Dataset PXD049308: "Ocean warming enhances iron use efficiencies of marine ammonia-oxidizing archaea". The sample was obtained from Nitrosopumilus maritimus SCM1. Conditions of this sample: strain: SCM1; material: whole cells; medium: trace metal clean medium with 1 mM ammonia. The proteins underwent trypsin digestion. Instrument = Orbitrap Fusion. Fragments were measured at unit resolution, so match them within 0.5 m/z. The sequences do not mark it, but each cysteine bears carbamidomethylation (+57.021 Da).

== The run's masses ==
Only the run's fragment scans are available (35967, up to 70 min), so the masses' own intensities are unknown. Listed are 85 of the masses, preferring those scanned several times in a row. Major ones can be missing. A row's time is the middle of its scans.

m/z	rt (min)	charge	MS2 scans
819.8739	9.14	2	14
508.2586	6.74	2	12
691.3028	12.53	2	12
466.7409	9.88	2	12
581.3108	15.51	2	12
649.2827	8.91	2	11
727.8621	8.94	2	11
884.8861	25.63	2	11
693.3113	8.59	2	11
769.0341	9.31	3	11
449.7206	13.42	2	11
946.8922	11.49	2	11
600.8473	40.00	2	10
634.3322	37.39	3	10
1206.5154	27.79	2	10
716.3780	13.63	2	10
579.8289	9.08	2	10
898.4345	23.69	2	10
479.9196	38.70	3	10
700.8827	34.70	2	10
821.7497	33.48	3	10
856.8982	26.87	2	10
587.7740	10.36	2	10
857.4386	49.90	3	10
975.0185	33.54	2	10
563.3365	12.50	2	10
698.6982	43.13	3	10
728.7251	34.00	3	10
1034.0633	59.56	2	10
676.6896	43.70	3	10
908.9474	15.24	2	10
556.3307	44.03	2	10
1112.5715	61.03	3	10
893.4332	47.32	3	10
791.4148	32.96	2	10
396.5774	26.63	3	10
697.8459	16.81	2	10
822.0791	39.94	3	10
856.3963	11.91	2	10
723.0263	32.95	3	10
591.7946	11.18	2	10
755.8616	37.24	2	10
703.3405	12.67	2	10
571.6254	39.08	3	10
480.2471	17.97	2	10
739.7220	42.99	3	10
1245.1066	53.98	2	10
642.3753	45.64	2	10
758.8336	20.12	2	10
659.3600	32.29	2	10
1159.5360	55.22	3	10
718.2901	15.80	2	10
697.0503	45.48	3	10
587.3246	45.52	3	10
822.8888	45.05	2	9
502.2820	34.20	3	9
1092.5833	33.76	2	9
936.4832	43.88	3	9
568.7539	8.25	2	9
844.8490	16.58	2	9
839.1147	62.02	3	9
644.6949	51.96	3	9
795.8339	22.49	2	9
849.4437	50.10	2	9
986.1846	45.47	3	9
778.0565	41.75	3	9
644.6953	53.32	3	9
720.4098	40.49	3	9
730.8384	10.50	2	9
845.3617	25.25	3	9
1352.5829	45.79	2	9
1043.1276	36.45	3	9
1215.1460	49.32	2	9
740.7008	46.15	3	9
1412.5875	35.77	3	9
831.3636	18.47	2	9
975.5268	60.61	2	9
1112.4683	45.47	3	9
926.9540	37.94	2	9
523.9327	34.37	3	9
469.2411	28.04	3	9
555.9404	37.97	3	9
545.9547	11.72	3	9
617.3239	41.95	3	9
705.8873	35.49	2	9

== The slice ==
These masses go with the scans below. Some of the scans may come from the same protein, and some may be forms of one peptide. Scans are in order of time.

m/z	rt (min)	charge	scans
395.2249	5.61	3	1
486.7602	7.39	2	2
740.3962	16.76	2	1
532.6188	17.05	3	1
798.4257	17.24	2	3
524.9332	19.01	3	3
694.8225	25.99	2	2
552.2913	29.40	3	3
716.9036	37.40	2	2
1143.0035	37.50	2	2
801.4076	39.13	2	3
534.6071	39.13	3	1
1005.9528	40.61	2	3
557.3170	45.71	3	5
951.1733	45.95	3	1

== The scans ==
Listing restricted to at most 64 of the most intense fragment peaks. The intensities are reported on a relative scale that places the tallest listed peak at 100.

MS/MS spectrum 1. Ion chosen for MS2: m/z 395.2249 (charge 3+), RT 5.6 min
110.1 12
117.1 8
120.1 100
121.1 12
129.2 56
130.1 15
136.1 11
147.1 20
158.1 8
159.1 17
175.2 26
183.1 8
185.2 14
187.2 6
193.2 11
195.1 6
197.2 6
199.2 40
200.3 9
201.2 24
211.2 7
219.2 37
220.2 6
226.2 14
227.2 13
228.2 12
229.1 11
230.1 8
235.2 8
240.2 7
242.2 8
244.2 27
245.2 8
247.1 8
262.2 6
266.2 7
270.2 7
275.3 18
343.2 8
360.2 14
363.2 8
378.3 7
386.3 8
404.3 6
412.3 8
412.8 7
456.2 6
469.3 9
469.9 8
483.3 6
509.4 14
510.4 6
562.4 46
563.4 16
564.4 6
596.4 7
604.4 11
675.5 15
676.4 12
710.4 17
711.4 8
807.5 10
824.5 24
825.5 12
Ions assigned: 120.1 immonium F | 129.2 y1-H2O | 219.2 a2 | 824.5 y7 | 147.1 y1 | 275.3 y2 | 710.4 y6 | 675.5 b6 | 509.4 y4 | 360.2 b3 | 825.5 y7 isotope | 110.1 immonium H | 807.5 y7-NH3 | 469.3 y8++ | 247.1 b2 | 711.4 y6 isotope | 412.3 y3 | 596.4 y5 | 412.8 y7++ | 510.4 y4 isotope
Potential peptides: {"FVINNSPHKK": "99%"}

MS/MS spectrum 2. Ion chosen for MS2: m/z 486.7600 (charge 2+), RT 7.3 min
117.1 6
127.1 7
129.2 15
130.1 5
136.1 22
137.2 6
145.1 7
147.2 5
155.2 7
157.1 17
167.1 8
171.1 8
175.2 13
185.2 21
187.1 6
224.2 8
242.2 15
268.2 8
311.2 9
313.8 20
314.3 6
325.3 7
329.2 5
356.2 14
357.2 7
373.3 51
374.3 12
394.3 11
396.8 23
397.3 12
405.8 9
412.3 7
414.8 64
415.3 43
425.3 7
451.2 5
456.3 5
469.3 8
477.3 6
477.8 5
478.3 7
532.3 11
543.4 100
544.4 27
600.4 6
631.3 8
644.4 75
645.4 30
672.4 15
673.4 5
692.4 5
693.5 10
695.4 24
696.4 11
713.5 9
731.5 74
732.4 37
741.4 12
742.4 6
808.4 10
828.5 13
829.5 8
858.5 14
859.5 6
Ions assigned: 543.4 y5 | 644.4 y6 | 731.5 y7 | 414.8 y8++ | 373.3 y3 | 732.4 y7 isotope | 645.4 y6 isotope | 544.4 y5 isotope | 157.1 y1-H2O | 242.2 b3 | 356.2 y3-NH3 | 828.5 y8 | 175.2 y1 | 374.3 y3 isotope | 311.2 b4-H2O | 713.5 y7-H2O | 224.2 b3-H2O | 829.5 y8 isotope | 145.1 b2 | 127.1 b2-H2O | 412.3 b5-H2O | 117.1 a2 | 600.4 b7 | 329.2 b4 | 477.8 p-H2O++
Potential peptides: {"SGPSTGLPTR": "99%"}

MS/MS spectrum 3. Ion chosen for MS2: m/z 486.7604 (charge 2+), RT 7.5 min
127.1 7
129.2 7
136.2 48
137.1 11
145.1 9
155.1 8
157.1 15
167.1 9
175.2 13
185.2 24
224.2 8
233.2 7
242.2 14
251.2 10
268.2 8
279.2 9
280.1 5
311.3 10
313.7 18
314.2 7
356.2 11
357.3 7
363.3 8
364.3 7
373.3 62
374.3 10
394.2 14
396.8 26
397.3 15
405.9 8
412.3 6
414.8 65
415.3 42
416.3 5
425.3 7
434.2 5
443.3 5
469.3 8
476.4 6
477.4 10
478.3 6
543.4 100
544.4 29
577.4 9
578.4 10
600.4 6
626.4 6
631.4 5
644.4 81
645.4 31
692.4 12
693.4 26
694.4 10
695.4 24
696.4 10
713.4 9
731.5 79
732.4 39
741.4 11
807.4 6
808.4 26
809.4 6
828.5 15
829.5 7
The same precursor as scan 2 and at about the same time. The peaks in common include that scan's b7, y1, y3, y5, y6, y7, y8 and y8++.
Ions assigned: 543.4 y5 | 644.4 y6 | 731.5 y7 | 414.8 y8++ | 373.3 y3 | 732.4 y7 isotope | 645.4 y6 isotope | 544.4 y5 isotope | 828.5 y8 | 157.1 y1-H2O | 242.2 b3 | 175.2 y1 | 356.2 y3-NH3 | 311.3 b4-H2O | 374.3 y3 isotope | 145.1 b2 | 713.4 y7-H2O | 224.2 b3-H2O | 127.1 b2-H2O | 829.5 y8 isotope | 626.4 y6-H2O | 412.3 b5-H2O | 600.4 b7 | 443.3 y9++
Potential peptides: {"SGPSTGLPTR": "99%"}

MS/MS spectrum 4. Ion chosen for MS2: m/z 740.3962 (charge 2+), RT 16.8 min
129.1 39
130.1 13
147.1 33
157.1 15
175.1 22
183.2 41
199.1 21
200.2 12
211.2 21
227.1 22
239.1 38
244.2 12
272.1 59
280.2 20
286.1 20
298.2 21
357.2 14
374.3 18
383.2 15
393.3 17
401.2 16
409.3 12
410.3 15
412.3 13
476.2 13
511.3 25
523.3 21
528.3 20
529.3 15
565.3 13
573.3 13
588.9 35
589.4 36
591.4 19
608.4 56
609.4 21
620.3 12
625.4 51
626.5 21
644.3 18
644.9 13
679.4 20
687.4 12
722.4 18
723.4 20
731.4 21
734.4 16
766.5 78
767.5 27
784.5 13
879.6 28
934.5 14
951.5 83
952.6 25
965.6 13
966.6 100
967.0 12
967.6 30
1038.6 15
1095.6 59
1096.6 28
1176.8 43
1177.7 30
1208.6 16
Ions assigned: 966.6 y9 | 951.5 b10-H2O | 766.5 y7 | 608.4 y5 | 1176.8 y11 | 129.1 y1-H2O | 588.9 y11++ | 147.1 y1 or a2 | 1177.7 y11 isotope | 879.6 y8 | 767.5 y7 isotope | 511.3 y4 | 952.6 b10-H2O isotope | 175.1 b2 | 609.4 y5 isotope | 731.4 p-H2O++ | 286.1 b3-H2O | 679.4 y6 | 591.4 y5-NH3 | 374.3 y3 | 401.2 b4 | 157.1 b2-H2O | 383.2 b4-H2O | 573.3 a6
Potential peptides: {"SSEPISISAPHNLK": "99%"}

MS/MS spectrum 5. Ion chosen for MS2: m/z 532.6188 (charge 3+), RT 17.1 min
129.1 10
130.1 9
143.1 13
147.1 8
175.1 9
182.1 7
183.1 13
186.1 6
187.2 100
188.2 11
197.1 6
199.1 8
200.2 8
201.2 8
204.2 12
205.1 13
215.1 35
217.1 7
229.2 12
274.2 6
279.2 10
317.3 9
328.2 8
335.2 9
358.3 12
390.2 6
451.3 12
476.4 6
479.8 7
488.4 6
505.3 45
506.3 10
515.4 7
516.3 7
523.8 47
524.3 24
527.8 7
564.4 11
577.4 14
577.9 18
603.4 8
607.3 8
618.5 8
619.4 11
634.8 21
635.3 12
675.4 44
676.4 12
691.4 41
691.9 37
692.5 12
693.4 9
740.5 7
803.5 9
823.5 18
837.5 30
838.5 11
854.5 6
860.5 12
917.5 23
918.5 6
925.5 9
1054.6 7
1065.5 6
Ions assigned: 187.2 a2 | 691.4 y13++ | 215.1 b2 | 524.3 b5-H2O | 634.8 y12++ | 577.4 y11++ | 204.2 y2 | 129.1 y1-H2O | 317.3 y3 | 925.5 y9 | 147.1 y1 | 603.4 y6 | 328.2 b3 | 1054.6 y10 | 527.8 y10++ | 740.5 y7 | 197.1 b2-H2O | 854.5 y8 | 488.4 b9-H2O++ | 186.1 y2-H2O
Potential peptides: {"TIIDVEANHSAQLGK": "99%"}

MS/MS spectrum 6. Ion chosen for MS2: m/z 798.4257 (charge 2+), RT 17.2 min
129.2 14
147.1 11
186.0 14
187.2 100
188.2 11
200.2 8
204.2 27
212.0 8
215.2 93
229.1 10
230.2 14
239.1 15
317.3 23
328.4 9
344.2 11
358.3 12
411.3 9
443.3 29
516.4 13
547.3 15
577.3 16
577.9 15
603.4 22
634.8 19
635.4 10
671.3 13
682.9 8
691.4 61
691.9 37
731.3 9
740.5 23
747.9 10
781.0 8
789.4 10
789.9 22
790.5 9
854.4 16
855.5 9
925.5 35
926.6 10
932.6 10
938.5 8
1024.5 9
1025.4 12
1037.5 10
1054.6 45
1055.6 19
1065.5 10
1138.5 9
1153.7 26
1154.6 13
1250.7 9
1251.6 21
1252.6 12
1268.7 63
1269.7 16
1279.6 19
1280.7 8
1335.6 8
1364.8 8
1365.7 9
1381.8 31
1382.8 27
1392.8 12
Same neutral mass as scan 5, at another charge and at about the same time. Recurring here: scan 5's y6, y7, y8, y9, y10, y11++, y12++ and y13++.
Ions assigned: 187.2 a2 | 215.2 b2 | 1268.7 y12 | 691.4 y13++ | 1054.6 y10 | 925.5 y9 | 1381.8 y13 | 443.3 b4 | 204.2 y2 | 1382.8 y13 isotope | 1153.7 y11 | 317.3 y3 | 740.5 y7 | 603.4 y6 | 1251.6 y12-NH3 | 1055.6 y10 isotope | 1279.6 b12 | 634.8 y12++ | 1269.7 y12 isotope | 854.4 y8 | 577.3 y11++ | 129.2 y1-H2O | 671.3 b6 | 1154.6 y11 isotope | 516.4 y5 | 1392.8 b13 | 1252.6 y12-NH3 isotope | 147.1 y1 | 789.4 p-H2O++ | 926.6 y9 isotope | 747.9 y14++ | 855.5 y8 isotope | 1250.7 y12-H2O | 328.4 b3 | 1364.8 y13-NH3 or a13 | 1280.7 b12 isotope
Potential peptides: {"TIIDVEANHSAQLGK": "99%"}

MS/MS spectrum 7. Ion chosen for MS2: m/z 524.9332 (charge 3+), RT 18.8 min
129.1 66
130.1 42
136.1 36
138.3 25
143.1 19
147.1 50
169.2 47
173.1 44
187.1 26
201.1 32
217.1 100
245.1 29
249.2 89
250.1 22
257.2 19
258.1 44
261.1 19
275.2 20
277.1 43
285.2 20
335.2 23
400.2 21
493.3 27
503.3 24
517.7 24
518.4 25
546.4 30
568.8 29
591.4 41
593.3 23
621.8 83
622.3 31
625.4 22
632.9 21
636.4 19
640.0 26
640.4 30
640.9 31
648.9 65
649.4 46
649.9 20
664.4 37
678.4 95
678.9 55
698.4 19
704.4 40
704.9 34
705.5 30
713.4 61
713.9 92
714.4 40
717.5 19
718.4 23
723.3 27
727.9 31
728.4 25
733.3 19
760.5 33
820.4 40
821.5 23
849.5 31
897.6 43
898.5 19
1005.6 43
Ions assigned: 249.2 a2 | 129.1 y1-H2O | 648.9 y11++ | 713.4 y12++ | 147.1 y1 | 277.1 b2 | 897.6 y8 | 591.4 y10++ | 760.5 y7 | 546.4 y5 | 640.0 y11-H2O++ | 138.3 y2++ | 517.7 y9++ | 593.3 b10++ | 275.2 y2 | 257.2 y2-H2O | 898.5 y8 isotope
Potential peptides: {"FEDFHHTLTGIQK": "99%"}

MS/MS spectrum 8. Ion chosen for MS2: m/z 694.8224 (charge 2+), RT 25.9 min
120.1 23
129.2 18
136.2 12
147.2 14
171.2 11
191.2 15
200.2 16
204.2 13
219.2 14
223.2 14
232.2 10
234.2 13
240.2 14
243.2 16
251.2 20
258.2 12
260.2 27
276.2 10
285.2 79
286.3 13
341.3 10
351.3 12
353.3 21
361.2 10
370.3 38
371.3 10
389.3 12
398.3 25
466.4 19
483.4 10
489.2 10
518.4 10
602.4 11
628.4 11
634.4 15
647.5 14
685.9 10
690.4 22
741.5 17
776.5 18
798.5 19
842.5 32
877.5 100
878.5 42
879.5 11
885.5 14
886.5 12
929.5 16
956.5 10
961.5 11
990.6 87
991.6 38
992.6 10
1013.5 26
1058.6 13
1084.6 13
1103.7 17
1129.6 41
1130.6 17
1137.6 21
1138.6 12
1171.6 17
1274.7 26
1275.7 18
Ions assigned: 1129.6 y10 | 260.2 b2 | 120.1 immonium F | 798.5 y7 | 129.2 y1-H2O | 1130.6 y10 isotope | 741.5 y6 | 929.5 y8 | 147.2 y1 | 204.2 y2 | 1058.6 y9 | 136.2 immonium Y | 351.3 y3 | 232.2 a2 | 685.9 p-H2O++
Potential peptides: {"VCAEMGYQVFGK": "90%"}

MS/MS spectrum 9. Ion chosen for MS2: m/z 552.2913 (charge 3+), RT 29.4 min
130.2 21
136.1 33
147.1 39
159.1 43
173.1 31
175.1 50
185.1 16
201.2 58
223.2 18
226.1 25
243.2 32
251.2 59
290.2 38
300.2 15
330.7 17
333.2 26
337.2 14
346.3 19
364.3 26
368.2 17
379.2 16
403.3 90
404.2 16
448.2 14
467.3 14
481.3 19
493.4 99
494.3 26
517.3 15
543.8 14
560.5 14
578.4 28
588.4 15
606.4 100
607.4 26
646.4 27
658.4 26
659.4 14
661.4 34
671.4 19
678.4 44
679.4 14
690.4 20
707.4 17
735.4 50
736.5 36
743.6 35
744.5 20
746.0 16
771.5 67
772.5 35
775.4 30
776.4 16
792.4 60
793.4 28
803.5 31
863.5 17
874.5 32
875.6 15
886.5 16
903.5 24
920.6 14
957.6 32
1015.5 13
Ions assigned: 606.4 b5 | 493.4 b4 | 403.3 y3 | 792.4 y6 | 251.2 b2 | 735.4 b6 | 175.1 y1 | 678.4 y5 | 290.2 y2 | 775.4 y6-NH3 | 793.4 y6 isotope | 578.4 a5 | 646.4 y10++ | 494.3 b4 isotope | 364.3 b3 | 607.4 b5 isotope | 346.3 b3-H2O | 223.2 a2 | 863.5 b7 | 368.2 b6++ | 404.2 y3 isotope | 776.4 y6-NH3 isotope | 588.4 b5-H2O | 679.4 y5 isotope | 920.6 y7
Potential peptides: {"HLLELEQNQFIDR": "99%"}

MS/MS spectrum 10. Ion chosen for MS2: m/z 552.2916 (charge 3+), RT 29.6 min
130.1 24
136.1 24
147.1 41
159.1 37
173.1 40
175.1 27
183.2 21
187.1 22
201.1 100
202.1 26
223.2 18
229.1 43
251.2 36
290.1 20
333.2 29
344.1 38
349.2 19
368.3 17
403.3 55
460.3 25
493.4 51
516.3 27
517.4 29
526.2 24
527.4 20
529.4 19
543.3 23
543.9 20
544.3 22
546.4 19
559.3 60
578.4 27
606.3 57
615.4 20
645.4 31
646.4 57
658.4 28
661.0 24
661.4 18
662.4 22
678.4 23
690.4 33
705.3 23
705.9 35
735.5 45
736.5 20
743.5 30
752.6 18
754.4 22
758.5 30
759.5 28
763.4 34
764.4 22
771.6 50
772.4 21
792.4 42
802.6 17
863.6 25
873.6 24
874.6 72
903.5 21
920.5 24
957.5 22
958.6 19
Same precursor as scan 9 and at about the same time. The peaks in common include that scan's b7, y1, y2, y3, y5, y6, y7 and y10++.
Ions assigned: 646.4 y10++ | 606.3 b5 | 403.3 y3 | 493.4 b4 | 735.5 b6 | 792.4 y6 | 251.2 b2 | 175.1 y1 | 578.4 a5 | 863.6 b7 | 920.5 y7 | 678.4 y5 | 736.5 b6 isotope | 290.1 y2 | 546.4 p-H2O+++ | 223.2 a2 | 368.3 b6++
Potential peptides: {"HLLELEQNQFIDR": "99%"}

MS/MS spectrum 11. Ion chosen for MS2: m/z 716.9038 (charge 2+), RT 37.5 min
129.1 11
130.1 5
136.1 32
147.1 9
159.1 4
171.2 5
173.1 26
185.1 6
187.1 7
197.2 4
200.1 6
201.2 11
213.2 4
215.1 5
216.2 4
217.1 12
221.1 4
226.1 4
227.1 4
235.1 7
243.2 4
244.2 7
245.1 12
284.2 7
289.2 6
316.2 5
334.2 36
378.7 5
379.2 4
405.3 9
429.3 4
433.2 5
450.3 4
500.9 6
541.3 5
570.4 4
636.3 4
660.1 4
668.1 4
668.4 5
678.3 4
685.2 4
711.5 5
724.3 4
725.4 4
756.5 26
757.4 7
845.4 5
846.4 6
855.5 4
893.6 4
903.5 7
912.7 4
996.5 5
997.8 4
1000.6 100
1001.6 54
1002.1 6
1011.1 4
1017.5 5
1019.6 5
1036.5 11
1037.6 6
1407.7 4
Ions assigned: 1000.6 y9 | 1001.6 y9 isotope | 334.2 b3 | 136.1 immonium Y | 756.5 y7 | 405.3 a4 | 757.4 y7 isotope | 903.5 y8 | 500.9 y9++ | 378.7 y7++ | 433.2 b4 | 316.2 b3-H2O | 171.2 b2
Potential peptides: {"IGYVPFPGTLNVR": "99%"}

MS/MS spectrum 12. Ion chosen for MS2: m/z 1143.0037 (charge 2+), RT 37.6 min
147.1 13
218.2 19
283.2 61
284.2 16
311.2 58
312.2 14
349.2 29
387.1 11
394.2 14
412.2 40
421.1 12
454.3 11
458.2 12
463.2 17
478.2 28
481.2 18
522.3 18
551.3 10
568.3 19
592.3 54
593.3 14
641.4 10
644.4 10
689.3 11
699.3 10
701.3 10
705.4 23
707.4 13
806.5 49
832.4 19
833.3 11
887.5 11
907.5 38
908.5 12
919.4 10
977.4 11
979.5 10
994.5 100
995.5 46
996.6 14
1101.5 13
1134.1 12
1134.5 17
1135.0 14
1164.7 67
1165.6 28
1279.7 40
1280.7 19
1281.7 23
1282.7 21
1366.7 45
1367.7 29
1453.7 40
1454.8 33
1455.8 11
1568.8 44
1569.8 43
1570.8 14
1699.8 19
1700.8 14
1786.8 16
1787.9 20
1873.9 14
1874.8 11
Ions assigned: 994.5 y9 | 1164.7 y11 | 283.2 a2 | 311.2 b2 | 592.3 y5 | 806.5 y7 | 995.5 y9 isotope | 1366.7 y13 | 1568.8 y15 | 1569.8 y15 isotope | 1453.7 y14 | 412.2 b3 | 1279.7 y12 | 907.5 y8 | 1454.8 y14 isotope | 349.2 y3 | 1367.7 y13 isotope | 478.2 y4 | 1165.6 y11 isotope | 705.4 y6 | 1787.9 y17 isotope | 1280.7 y12 isotope | 832.4 b7 | 1699.8 y16 | 218.2 y2 | 568.3 b5-H2O | 481.2 b4-H2O | 1786.8 y17 | 394.2 b3-H2O | 1873.9 y18 | 593.3 y5 isotope | 1700.8 y16 isotope | 147.1 y1 | 908.5 y8 isotope | 1134.1 p-H2O++ | 977.4 y9-NH3 | 833.3 b7 isotope | 689.3 a6 | 1874.8 y18 isotope | 699.3 b6-H2O | 919.4 b8
Potential peptides: {"YFTSSMDSSDGLSTTLNEMAK": "99%"}

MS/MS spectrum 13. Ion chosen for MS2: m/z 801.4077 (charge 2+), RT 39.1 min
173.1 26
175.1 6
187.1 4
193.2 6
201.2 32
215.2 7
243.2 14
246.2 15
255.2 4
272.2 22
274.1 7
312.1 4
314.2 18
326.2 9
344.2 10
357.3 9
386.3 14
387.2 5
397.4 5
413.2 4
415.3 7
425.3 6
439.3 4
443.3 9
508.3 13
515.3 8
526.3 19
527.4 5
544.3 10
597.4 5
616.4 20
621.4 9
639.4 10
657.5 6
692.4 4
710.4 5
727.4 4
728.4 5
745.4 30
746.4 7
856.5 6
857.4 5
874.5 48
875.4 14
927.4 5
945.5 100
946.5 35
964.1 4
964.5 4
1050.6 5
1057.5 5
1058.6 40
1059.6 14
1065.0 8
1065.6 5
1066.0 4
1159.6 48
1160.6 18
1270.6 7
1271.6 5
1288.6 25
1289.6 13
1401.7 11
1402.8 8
Ions assigned: 945.5 y8 | 874.5 y7 | 1159.6 y10 | 1058.6 y9 | 946.5 y8 isotope | 201.2 b2 | 745.4 y6 | 173.1 a2 | 1288.6 y11 | 272.2 y2 | 616.4 y5 | 526.3 b5-H2O | 1160.6 y10 isotope | 314.2 b3 | 875.4 y7 isotope | 386.3 y3 | 1059.6 y9 isotope | 1289.6 y11 isotope | 1401.7 y12 | 544.3 b5 | 639.4 b6-H2O | 443.3 b4 | 515.3 y4 | 1402.8 y12 isotope | 746.4 y6 isotope | 1270.6 y11-H2O | 415.3 a4 | 175.1 y1 | 657.5 b6 | 425.3 b4-H2O | 856.5 y7-H2O | 927.4 y8-H2O | 710.4 b7-H2O | 727.4 y6-H2O | 692.4 y12-H2O++ | 255.2 y2-NH3
Potential peptides: {"SILETLAEETENPR": "99%"}

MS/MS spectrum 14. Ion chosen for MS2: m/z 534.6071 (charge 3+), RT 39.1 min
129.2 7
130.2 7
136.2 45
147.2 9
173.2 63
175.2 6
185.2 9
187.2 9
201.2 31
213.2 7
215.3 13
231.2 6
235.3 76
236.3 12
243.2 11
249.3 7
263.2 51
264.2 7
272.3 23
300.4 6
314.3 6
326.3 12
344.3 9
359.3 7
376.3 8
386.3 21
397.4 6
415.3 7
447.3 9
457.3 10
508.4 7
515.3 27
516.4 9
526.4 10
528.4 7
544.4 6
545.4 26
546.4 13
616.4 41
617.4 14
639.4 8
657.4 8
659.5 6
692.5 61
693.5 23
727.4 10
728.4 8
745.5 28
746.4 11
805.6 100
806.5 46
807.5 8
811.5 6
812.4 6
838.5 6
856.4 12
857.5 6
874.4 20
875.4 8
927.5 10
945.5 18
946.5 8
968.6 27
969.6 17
The same neutral mass as scan 13, at another charge and at about the same time. Recurring here: that scan's y1, y2, y3, y4, y5, y6, y7 and y8.
Ions assigned: 173.2 a2 | 692.5 y12-H2O++ | 616.4 y5 | 201.2 b2 | 745.5 y6 | 968.6 b9-H2O | 515.3 y4 | 272.3 y2 | 386.3 y3 | 874.4 y7 | 945.5 y8 | 969.6 b9-H2O isotope | 617.4 y5 isotope | 746.4 y6 isotope | 526.4 b5-H2O | 927.5 y8-H2O | 727.4 y6-H2O | 516.4 y4 isotope | 657.4 b6 | 946.5 y8 isotope | 639.4 b6-H2O | 875.4 y7 isotope | 314.3 b3 | 544.4 b5 | 175.2 y1
Potential peptides: {"SILETLAEETENPR": "99%"}

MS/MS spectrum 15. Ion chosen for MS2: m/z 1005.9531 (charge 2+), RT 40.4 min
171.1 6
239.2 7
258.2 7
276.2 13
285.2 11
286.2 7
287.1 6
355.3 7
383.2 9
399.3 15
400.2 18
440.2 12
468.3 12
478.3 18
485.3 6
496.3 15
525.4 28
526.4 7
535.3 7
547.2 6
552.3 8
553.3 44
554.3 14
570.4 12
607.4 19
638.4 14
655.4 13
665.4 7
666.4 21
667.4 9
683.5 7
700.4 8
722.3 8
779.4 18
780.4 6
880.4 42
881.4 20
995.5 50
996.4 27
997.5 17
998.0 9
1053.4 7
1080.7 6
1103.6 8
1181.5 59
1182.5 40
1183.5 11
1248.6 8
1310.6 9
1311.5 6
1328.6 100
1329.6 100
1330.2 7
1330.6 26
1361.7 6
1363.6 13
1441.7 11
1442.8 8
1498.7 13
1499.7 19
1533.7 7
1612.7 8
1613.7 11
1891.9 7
Ions assigned: 1328.6 y11 | 1329.6 y11 isotope | 1181.5 y10 | 995.5 y9 | 553.3 b6-NH3 | 880.4 y8 | 1182.5 y10 isotope | 996.4 y9 isotope | 666.4 b7-NH3 | 881.4 y8 isotope | 607.4 y5 | 478.3 y4 | 779.4 y7 | 496.3 b5-NH3 | 399.3 b4 | 554.3 b6-NH3 isotope | 1498.7 y13 | 276.2 y2 | 655.4 a7 | 570.4 b6 | 1441.7 y12 | 1310.6 y11-H2O | 667.4 b7-NH3 isotope | 722.3 y6 | 1442.8 y12 isotope | 1103.6 a10 | 552.3 b6-H2O | 1612.7 y14 | 1533.7 b14 | 683.5 b7 | 665.4 b7-H2O | 258.2 y2-H2O | 780.4 y7 isotope | 171.1 b2 | 485.3 a5
Potential peptides: {"LGLDNGIFWDTGDESDEK": "99%"}

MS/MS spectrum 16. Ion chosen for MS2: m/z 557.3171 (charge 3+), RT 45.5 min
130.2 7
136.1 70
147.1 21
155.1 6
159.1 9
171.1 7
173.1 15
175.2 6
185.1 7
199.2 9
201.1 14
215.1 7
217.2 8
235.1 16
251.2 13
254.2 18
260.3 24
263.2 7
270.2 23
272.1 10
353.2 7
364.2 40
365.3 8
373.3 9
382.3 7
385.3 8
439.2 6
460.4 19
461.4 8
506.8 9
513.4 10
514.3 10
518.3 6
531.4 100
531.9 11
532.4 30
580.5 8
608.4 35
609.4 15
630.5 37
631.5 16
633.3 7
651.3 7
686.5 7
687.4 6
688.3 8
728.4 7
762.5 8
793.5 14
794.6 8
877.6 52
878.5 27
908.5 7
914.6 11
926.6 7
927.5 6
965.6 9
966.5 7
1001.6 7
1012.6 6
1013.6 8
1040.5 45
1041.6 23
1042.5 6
Ions assigned: 531.4 y5 | 136.1 immonium Y | 877.6 b8 | 1040.5 b9 | 364.2 b3 | 630.5 y6 | 608.4 b5 | 878.5 b8 isotope | 260.3 y2 | 1041.6 b9 isotope | 147.1 y1 | 460.4 y4 | 631.5 y6 isotope | 609.4 b5 isotope | 793.5 y7 | 531.9 y10++ | 514.3 y5-NH3 | 513.4 y5-H2O | 965.6 y9 | 373.3 y3 | 199.2 a2 | 365.3 b3 isotope | 762.5 b7 | 794.6 y7 isotope | 130.2 y1-NH3 | 908.5 y8 | 353.2 b6++ | 439.2 b8++
Potential peptides: {"LLHPFPGDYVASLLK": "99%"}

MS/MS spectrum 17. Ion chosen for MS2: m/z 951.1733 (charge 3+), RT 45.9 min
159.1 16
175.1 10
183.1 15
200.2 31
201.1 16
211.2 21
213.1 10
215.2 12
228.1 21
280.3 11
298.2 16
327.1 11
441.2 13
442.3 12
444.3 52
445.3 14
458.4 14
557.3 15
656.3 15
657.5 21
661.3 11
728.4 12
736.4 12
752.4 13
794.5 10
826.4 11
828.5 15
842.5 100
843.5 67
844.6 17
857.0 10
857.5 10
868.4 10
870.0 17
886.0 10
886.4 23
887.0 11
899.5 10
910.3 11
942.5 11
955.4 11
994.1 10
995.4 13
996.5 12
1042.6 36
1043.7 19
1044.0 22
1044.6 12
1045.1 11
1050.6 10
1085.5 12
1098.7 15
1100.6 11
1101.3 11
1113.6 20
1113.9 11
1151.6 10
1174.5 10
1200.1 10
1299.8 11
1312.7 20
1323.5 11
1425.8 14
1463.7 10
Ions assigned: 842.5 y8 | 843.5 y8 isotope | 444.3 y4 or b4 | 1042.6 y10 | 200.2 a2 | 211.2 b2-NH3 | 228.1 b2 | 1113.6 y11 | 1312.7 y24++ | 1043.7 y10 isotope | 870.0 b15++ | 159.1 immonium W | 298.2 b3-NH3 | 557.3 b5 | 1098.7 b10 | 728.4 b7 | 955.4 y9 | 1299.8 y12
Potential peptides: {"NISEIGNNQQNVIQWASLPSITPSIK": "90%"}

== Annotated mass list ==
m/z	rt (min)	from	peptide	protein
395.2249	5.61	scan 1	FVINNSPHKK	thiL
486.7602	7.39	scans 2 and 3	SGPSTGLPTR	Pyruvate flavodoxin/ferredoxin oxidoreductase domain protein (A9A5B0)
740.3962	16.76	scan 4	SSEPISISAPHNLK	Peptidase U62 modulator of DNA gyrase (A9A358)
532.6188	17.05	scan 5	TIIDVEANHSAQLGK	Pyruvate flavodoxin/ferredoxin oxidoreductase domain protein (A9A5B0)
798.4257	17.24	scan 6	TIIDVEANHSAQLGK	Pyruvate flavodoxin/ferredoxin oxidoreductase domain protein (A9A5B0)
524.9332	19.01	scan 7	FEDFHHTLTGIQK	Pyruvate flavodoxin/ferredoxin oxidoreductase domain protein (A9A5B0)
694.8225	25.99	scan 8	VCAEMGYQVFGK	Pyruvate flavodoxin/ferredoxin oxidoreductase domain protein (A9A5B0)
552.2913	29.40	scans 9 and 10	HLLELEQNQFIDR	Riboflavin kinase (A9A2F8)
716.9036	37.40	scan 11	IGYVPFPGTLNVR	Riboflavin kinase (A9A2F8)
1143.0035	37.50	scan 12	YFTSSMDSSDGLSTTLNEMAK	thiL
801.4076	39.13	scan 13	SILETLAEETENPR	Pyruvate flavodoxin/ferredoxin oxidoreductase domain protein (A9A5B0)
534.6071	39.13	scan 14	SILETLAEETENPR	Pyruvate flavodoxin/ferredoxin oxidoreductase domain protein (A9A5B0)
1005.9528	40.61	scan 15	LGLDNGIFWDTGDESDEK	Pyruvate flavodoxin/ferredoxin oxidoreductase domain protein (A9A5B0)
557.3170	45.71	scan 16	LLHPFPGDYVASLLK	Pyruvate flavodoxin/ferredoxin oxidoreductase domain protein (A9A5B0)
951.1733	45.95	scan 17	NISEIGNNQQNVIQWASLPSITPSIK	Peptidase U62 modulator of DNA gyrase (A9A358)

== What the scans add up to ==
- Scans 1 and 12: 2 peptides of Thiamine-monophosphate kinase (thiL, A9A3T2). These scans cover residues 197-217 and 223-232 of its 310 residues.
- Scans 2, 3, 5, 6, 7, 8, 13, 14, 15 and 16: 7 peptides of Pyruvate flavodoxin/ferredoxin oxidoreductase domain protein (Nmar_0413, A9A5B0). These scans cover residues 28-39, 152-165, 225-237, 352-361, 463-480, 555-569 and 573-587 of its 636 residues.
- Scans 4 and 17: 2 peptides of Peptidase U62 modulator of DNA gyrase (Nmar_0591, A9A358). These scans cover residues 333-346 and 418-443 of its 452 residues.
- Scans 9, 10 and 11: 2 peptides of Riboflavin kinase (Nmar_1301, A9A2F8). These scans cover residues 46-58 and 125-137 of its 227 residues.